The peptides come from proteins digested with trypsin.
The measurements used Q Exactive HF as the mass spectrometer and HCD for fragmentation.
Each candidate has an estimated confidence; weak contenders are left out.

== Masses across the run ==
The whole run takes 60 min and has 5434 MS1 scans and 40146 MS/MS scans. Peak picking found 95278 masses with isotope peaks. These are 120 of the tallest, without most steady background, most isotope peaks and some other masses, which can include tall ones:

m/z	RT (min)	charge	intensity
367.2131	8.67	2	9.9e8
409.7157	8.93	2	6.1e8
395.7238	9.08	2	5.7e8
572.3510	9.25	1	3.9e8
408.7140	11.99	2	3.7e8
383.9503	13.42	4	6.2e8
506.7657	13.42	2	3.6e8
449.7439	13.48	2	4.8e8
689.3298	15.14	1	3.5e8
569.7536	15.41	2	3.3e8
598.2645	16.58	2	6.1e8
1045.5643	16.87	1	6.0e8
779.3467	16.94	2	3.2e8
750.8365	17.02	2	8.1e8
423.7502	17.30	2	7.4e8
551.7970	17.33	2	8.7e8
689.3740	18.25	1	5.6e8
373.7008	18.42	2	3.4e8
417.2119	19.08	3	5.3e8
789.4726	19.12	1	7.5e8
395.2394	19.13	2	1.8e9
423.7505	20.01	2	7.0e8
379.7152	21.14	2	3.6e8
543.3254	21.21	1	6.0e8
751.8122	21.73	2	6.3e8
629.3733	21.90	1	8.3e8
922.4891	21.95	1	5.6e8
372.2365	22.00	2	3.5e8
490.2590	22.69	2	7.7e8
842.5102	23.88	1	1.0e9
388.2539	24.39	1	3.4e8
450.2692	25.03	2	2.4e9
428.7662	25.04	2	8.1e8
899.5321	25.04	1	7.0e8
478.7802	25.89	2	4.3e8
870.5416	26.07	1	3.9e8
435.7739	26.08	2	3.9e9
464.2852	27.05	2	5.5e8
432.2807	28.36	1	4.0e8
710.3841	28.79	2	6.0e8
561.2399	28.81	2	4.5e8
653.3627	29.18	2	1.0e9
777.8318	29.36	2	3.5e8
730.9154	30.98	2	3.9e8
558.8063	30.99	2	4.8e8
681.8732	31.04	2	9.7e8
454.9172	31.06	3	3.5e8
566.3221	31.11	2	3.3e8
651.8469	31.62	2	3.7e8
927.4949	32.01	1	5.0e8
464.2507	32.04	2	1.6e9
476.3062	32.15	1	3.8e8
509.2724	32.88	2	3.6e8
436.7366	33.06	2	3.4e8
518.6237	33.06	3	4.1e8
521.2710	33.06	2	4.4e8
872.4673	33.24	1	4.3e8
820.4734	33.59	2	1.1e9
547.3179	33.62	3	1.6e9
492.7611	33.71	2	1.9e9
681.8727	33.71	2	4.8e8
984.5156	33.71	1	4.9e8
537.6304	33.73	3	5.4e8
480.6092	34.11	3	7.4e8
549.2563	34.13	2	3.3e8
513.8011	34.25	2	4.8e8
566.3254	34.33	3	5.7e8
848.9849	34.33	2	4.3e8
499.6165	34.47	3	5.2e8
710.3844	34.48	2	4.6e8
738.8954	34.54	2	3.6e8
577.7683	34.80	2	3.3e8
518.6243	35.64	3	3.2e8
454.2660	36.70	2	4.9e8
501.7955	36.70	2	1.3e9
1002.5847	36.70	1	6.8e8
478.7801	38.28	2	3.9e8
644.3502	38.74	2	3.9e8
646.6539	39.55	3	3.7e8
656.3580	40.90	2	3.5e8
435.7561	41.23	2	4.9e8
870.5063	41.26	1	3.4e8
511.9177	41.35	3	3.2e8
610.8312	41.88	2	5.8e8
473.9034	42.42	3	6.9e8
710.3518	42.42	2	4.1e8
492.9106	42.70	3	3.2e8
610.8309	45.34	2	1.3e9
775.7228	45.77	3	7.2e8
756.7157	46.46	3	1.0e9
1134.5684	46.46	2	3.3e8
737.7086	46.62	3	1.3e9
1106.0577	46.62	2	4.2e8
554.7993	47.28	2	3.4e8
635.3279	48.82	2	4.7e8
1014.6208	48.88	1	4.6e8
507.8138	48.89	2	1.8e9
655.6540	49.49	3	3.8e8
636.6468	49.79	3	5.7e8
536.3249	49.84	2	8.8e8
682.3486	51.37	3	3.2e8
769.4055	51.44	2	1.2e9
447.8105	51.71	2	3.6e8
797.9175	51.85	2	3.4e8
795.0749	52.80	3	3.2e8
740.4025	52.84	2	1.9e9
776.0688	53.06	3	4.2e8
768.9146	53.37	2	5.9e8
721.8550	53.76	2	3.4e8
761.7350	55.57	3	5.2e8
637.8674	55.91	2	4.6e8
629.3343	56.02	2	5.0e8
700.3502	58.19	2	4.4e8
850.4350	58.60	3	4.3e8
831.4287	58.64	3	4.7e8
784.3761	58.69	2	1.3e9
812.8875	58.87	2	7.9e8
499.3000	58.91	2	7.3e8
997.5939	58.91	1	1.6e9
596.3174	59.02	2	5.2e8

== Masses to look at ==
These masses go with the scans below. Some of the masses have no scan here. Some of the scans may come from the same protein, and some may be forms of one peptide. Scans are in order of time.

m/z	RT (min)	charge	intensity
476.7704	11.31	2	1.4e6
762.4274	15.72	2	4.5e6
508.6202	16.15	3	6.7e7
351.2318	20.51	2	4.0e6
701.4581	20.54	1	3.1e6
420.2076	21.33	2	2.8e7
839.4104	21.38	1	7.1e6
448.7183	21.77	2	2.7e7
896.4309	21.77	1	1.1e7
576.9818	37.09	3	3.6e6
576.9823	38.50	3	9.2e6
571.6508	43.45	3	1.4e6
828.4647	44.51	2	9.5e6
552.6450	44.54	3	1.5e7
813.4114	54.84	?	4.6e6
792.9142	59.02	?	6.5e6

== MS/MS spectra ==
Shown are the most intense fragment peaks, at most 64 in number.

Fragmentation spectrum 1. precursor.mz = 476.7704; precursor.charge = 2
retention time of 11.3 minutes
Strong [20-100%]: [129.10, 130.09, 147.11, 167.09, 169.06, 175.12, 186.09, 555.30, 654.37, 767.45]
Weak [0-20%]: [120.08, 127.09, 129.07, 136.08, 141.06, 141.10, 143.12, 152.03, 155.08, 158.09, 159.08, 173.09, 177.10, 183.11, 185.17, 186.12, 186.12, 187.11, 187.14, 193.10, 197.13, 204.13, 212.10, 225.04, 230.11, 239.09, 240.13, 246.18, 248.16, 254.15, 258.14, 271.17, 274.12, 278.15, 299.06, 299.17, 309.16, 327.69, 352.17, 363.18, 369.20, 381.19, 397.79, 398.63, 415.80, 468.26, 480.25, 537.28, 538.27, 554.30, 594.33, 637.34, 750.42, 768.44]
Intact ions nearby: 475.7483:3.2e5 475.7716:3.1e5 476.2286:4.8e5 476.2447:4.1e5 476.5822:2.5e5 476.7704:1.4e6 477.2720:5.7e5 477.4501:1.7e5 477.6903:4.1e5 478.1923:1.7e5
Explained peaks:
* 175.12 = y1
* 369.20 = y2
* 468.26 = y3
* 555.30 = y4
* 278.15 = y4^2
* 654.37 = y5
* 327.69 = y5^2
* 767.45 = y6
* 186.09 = b2
* 299.17 = b3
* 352.17 = y2-17
* 537.28 = y4-18
* 538.27 = y4-17
* 637.34 = y5-17
* 750.42 = y6-17
* 169.06 = b2-17
* 158.09 = a2
* 271.17 = a3
* 187.11 = internal VS
* 363.18 = internal SVH[Carbamidomethyl]-18
* 381.19 = internal SVH[Carbamidomethyl]
Potential peptides:
1. GQIVSVH[Carbamidomethyl]R (90%)

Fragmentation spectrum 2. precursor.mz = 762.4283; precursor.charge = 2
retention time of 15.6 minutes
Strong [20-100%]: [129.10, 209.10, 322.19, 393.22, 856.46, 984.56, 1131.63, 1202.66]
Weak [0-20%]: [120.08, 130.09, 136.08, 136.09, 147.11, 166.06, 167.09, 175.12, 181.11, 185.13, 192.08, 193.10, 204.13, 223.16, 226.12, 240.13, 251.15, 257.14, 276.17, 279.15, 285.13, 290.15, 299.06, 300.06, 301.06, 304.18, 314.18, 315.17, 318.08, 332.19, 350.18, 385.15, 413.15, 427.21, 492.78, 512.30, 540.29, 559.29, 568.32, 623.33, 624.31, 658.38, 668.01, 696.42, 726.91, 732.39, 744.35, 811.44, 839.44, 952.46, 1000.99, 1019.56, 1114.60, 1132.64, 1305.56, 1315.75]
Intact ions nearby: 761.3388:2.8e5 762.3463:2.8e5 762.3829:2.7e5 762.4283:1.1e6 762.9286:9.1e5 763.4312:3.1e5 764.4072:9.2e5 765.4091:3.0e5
Explained peaks: no assignments
Potential peptides: no confident match

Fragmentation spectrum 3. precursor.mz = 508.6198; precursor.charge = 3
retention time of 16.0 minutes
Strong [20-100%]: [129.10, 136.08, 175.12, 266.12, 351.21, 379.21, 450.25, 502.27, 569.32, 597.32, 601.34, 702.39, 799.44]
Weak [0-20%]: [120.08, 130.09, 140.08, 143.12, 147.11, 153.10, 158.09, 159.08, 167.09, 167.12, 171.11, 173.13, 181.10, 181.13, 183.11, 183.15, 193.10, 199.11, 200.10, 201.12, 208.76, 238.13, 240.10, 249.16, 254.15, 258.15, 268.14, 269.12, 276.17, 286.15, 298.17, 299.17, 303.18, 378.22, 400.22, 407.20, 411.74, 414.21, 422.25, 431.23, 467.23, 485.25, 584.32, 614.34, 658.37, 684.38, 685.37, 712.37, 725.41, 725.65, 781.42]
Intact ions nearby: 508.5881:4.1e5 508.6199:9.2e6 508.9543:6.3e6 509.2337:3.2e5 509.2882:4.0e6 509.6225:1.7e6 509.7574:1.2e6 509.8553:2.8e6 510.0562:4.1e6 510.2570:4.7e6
Explained peaks:
* 175.12 = y1
* 303.18 = y2
* 431.23 = y3
* 502.27 = y4
* 601.34 = y5
* 702.39 = y6
* 799.44 = y7
* 400.22 = y7^2
* 266.12 = b2
* 379.21 = b3
* 450.25 = b4
* 597.32 = b5
* 725.41 = b6
* 411.74 = b7^2
* 158.09 = y1-17
* 286.15 = y2-17
* 414.21 = y3-17
* 485.25 = y4-17
* 584.32 = y5-17
* 684.38 = y6-18
* 685.37 = y6-17
* 781.42 = y7-18
* 238.13 = a2
* 351.21 = a3
* 422.25 = a4
* 569.32 = a5
* 143.12 = internal VA-28
* 171.11 = internal VA
* 173.13 = internal TV-28
* 181.10 = internal PT-18
* 183.11 = internal TV-18
* 199.11 = internal PT
* 200.10 = internal AQ
* 201.12 = internal TV
* 276.17 = internal FK
* 298.17 = internal PTV
* 299.17 = internal VAQ
* 120.08 = imm. F
Potential peptides:
1. [Carbamidomethyl]-AHIAFKPTVAQQR (75%)

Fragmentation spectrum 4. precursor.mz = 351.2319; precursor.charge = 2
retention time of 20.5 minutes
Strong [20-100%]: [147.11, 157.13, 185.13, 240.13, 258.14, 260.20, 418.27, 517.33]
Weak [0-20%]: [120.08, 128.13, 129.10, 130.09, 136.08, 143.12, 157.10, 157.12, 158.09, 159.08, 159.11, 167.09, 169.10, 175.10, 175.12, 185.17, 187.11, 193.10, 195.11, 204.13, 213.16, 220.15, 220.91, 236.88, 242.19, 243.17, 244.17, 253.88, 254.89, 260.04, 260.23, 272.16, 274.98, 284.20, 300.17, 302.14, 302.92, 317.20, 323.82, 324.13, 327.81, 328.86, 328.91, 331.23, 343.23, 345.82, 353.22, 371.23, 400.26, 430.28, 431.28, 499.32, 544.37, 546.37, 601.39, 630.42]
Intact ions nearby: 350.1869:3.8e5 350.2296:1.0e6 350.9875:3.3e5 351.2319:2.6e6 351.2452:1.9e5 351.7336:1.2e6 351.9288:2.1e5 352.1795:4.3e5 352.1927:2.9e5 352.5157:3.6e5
Explained peaks:
* 147.11 = y1
* 260.20 = y2
* 331.23 = y3
* 418.27 = y4
* 517.33 = y5
* 630.42 = y6
* 185.13 = b2
* 284.20 = b3
* 371.23 = b4
* 129.10 = y1-18
* 130.09 = y1-17
* 242.19 = y2-18
* 243.17 = y2-17
* 400.26 = y4-18
* 499.32 = y5-18
* 353.22 = b4-18
* 157.13 = a2
* 343.23 = a4
* 159.08 = internal SA
* 159.11 = internal VS-28
* 169.10 = internal VS-18
* 185.17 = internal IV-28
* 187.11 = internal VS
* 213.16 = internal IV
* 240.13 = internal VSA-18
* 258.14 = internal VSA
* 272.16 = internal SAL
Potential peptides:
1. AIVSALK (98%)

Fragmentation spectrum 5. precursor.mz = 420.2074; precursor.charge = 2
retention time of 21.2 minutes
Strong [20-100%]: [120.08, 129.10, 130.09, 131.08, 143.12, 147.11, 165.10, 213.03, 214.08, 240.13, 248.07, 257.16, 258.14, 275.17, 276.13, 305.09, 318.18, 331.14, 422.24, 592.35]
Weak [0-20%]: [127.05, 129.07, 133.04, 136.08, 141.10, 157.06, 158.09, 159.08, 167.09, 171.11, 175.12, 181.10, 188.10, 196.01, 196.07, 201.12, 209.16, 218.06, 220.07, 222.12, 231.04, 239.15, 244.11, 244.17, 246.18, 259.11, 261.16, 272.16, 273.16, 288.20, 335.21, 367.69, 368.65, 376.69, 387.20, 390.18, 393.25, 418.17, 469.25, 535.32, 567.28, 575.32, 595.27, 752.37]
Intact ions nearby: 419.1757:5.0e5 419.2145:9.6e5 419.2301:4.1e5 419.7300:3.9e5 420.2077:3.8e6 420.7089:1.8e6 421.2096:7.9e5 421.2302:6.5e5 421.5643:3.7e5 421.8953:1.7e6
Explained peaks:
* 147.11 = y1
* 275.17 = y2
* 422.24 = y3
* 535.32 = y4
* 592.35 = y5
* 752.37 = y6
* 376.69 = y6^2
* 248.07 = b2
* 305.09 = b3
* 418.17 = b4
* 129.10 = y1-18
* 130.09 = y1-17
* 257.16 = y2-18
* 258.14 = y2-17
* 575.32 = y5-17
* 220.07 = a2
* 390.18 = a4
* 143.12 = internal GL-28
* 171.11 = internal GL
* 218.06 = internal C[Carbamidomethyl]G
* 261.16 = internal LF
* 276.13 = internal FQ
* 318.18 = internal GLF
* 331.14 = internal C[Carbamidomethyl]GL
* 120.08 = imm. F
* 133.04 = imm. C(cam)
Potential peptides:
1. SC[Carbamidomethyl]GLFQK (99%)

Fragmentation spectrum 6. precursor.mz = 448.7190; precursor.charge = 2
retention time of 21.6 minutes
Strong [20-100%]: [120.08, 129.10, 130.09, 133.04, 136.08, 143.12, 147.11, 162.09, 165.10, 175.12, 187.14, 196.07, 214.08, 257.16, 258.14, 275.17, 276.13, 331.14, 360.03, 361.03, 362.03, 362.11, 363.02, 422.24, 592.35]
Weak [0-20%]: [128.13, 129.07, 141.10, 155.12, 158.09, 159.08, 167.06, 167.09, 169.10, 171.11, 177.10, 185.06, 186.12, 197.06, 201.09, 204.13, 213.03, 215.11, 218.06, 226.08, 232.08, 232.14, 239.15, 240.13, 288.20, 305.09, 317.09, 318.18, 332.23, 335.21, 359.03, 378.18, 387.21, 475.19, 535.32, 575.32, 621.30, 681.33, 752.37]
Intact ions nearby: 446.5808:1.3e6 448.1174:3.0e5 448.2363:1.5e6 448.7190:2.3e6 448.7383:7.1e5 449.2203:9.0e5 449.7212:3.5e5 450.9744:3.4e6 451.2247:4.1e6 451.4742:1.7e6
Against scan 5, this peptide measures about 57.02 Da heavier. Shared peaks include that scan's y1, y2, y3, y4, y5 and y6. Shifted by that mass: that scan's b2 to 305.09, b3 to 362.11, b4 to 475.19.
Explained peaks:
* 147.11 = y1
* 275.17 = y2
* 422.24 = y3
* 535.32 = y4
* 592.35 = y5
* 752.37 = y6
* 305.09 = b2
* 362.11 = b3
* 475.19 = b4
* 129.10 = y1-18
* 130.09 = y1-17
* 257.16 = y2-18
* 258.14 = y2-17
* 575.32 = y5-17
* 318.18 = internal GLF
* 331.14 = internal C[Carbamidomethyl]GL
* 120.08 = imm. F
* 133.04 = imm. C(cam)
Potential peptides:
1. [Carbamidomethyl]-SC[Carbamidomethyl]GLFQK (85%)

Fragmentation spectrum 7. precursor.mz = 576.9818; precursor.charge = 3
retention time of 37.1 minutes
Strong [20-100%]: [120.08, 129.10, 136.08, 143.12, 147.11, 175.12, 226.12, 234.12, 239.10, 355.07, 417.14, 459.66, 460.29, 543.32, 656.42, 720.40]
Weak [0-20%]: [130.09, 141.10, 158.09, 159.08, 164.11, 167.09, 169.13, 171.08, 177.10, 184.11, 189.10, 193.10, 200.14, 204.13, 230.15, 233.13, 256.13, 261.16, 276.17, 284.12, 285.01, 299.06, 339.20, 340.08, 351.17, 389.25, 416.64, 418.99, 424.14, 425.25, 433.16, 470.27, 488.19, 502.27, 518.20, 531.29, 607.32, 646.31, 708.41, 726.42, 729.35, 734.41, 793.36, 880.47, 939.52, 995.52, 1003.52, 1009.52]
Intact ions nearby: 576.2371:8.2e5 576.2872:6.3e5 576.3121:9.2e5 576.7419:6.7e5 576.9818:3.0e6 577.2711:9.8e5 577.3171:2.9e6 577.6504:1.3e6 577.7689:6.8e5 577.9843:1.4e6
Explained peaks:
* 175.12 = y1
* 276.17 = y2
* 389.25 = y3
* 460.29 = y4
* 607.32 = y5
* 720.40 = y6
* 1003.52 = y8
* 502.27 = y8^2
* 200.14 = b2
* 425.25 = b4
* 726.42 = b7
* 1009.52 = b9
* 158.09 = y1-17
* 543.32 = y5-64
* 939.52 = y8-64
* 470.27 = y8-64^2
* 261.16 = b5-17^2
* 708.41 = b7-18
Potential peptides:
1. KAPQLTSPE[Carbamidomethyl]LM[Oxidation]ALTR (75%)

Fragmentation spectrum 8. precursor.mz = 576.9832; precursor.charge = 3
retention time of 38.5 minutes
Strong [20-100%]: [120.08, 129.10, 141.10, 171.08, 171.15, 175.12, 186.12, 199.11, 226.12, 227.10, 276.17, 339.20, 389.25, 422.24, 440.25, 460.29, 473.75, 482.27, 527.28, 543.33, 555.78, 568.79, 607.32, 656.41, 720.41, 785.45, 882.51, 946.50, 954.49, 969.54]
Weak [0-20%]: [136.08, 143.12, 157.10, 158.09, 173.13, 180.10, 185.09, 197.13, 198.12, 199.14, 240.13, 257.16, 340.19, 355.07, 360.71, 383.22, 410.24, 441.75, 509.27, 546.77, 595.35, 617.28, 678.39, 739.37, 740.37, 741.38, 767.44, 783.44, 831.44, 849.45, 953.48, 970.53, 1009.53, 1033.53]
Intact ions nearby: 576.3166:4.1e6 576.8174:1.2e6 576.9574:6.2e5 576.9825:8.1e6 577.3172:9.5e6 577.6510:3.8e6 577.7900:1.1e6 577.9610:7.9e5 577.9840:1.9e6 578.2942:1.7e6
Explained peaks:
* 175.12 = y1
* 276.17 = y2
* 389.25 = y3
* 460.29 = y4
* 607.32 = y5
* 720.41 = y6
* 360.71 = y6^2
* 849.45 = y7
* 946.50 = y8
* 473.75 = y8^2
* 1033.53 = y9
* 186.12 = b1
* 257.16 = b2
* 482.27 = b4
* 595.35 = b5
* 783.44 = b7
* 1009.53 = b9
* 158.09 = y1-17
* 543.33 = y5-64
* 656.41 = y6-64
* 785.45 = y7-64
* 831.44 = y7-18
* 882.51 = y8-64
* 441.75 = y8-64^2
* 969.54 = y9-64
* 240.13 = b2-17
* 120.08 = b2-18^2
* 678.39 = b6-18
* 340.19 = b6-17^2
* 383.22 = b7-18^2
* 157.10 = internal SP-28
* 185.09 = internal SP
* 198.12 = internal PQ-28
* 199.11 = internal PE-28
* 226.12 = internal PQ
* 227.10 = internal PE
* 339.20 = internal PQL
* 410.24 = internal APQL
* 440.25 = internal PQLT
* 527.28 = internal PQLTS
Potential peptides:
1. [Carbamidomethyl]-KAPQLTSPELM[Oxidation]ALTR (65%)
2. K[Carbamidomethyl]APQLTSPELM[Oxidation]ALTR (5%)

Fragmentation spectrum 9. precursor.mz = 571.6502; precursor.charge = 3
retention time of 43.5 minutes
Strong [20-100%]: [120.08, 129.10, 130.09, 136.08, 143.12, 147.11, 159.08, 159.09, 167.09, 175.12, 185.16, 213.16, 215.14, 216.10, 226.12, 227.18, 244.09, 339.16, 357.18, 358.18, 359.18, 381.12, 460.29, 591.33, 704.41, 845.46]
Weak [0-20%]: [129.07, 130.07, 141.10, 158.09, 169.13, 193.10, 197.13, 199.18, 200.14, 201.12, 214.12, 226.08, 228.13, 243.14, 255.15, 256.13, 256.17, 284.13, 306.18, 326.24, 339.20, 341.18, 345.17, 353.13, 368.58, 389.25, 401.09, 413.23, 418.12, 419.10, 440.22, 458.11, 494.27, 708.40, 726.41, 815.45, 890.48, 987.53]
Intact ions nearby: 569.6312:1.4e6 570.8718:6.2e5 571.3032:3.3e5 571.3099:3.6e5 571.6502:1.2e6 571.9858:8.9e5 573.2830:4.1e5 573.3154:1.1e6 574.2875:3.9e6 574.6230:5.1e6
Explained peaks:
* 175.12 = y1
* 389.25 = y3
* 460.29 = y4
* 591.33 = y5
* 704.41 = y6
* 890.48 = y7
* 987.53 = y8
* 494.27 = y8^2
* 200.14 = b2
* 726.41 = b7
* 158.09 = y1-17
* 708.40 = b7-18
* 339.20 = internal PQL
Potential peptides:
1. KAPQLTSPE[Carbamidomethyl]LMALTR (90%)

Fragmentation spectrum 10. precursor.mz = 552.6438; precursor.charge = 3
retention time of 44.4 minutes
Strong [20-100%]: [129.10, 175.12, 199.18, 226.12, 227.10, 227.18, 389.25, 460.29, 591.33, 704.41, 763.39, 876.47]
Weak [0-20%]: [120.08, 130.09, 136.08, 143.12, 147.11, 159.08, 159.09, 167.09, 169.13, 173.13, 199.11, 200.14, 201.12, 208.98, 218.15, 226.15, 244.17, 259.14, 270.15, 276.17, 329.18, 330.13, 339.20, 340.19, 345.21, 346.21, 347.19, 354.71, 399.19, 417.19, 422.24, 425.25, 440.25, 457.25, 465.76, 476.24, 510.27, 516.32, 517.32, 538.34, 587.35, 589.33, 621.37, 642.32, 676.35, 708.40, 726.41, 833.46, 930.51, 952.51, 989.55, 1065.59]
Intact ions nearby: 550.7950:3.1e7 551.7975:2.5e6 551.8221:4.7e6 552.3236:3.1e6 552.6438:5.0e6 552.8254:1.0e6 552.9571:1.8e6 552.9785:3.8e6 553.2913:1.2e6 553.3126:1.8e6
Against scan 9, this peptide measures about 57.02 Da lighter. Shared peaks include scan 9's b2, b7, y1, y3, y4, y5 and y6. Moved by the same mass, divided by the ion's charge: scan 9's y7 to 833.46, y8 to 930.51, y8^2 to 465.76.
Explained peaks:
* 175.12 = y1
* 276.17 = y2
* 389.25 = y3
* 460.29 = y4
* 591.33 = y5
* 704.41 = y6
* 833.46 = y7
* 930.51 = y8
* 465.76 = y8^2
* 200.14 = b2
* 425.25 = b4
* 538.34 = b5
* 726.41 = b7
* 952.51 = b9
* 1065.59 = b10
* 259.14 = y2-17
* 457.25 = y8-17^2
* 621.37 = b6-18
* 708.40 = b7-18
* 354.71 = b7-18^2
* 339.20 = internal PQL
* 440.25 = internal PQLT
Potential peptides:
1. KAPQLTSPELMALTR (99%)

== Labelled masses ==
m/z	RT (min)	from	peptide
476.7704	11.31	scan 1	GQIVSVH[Carbamidomethyl]R
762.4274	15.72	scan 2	no label
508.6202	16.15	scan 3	[Carbamidomethyl]-AHIAFKPTVAQQR (uncertain)
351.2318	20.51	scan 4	AIVSALK
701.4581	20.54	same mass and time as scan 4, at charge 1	AIVSALK
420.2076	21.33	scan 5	SC[Carbamidomethyl]GLFQK
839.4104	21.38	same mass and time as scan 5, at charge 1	SC[Carbamidomethyl]GLFQK
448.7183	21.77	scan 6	[Carbamidomethyl]-SC[Carbamidomethyl]GLFQK
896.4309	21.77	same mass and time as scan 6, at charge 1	[Carbamidomethyl]-SC[Carbamidomethyl]GLFQK
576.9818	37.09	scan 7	KAPQLTSPE[Carbamidomethyl]LM[Oxidation]ALTR (uncertain)
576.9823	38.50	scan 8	[Carbamidomethyl]-KAPQLTSPELM[Oxidation]ALTR (uncertain)
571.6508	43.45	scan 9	KAPQLTSPE[Carbamidomethyl]LMALTR
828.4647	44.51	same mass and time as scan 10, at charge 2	KAPQLTSPELMALTR
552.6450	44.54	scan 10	KAPQLTSPELMALTR
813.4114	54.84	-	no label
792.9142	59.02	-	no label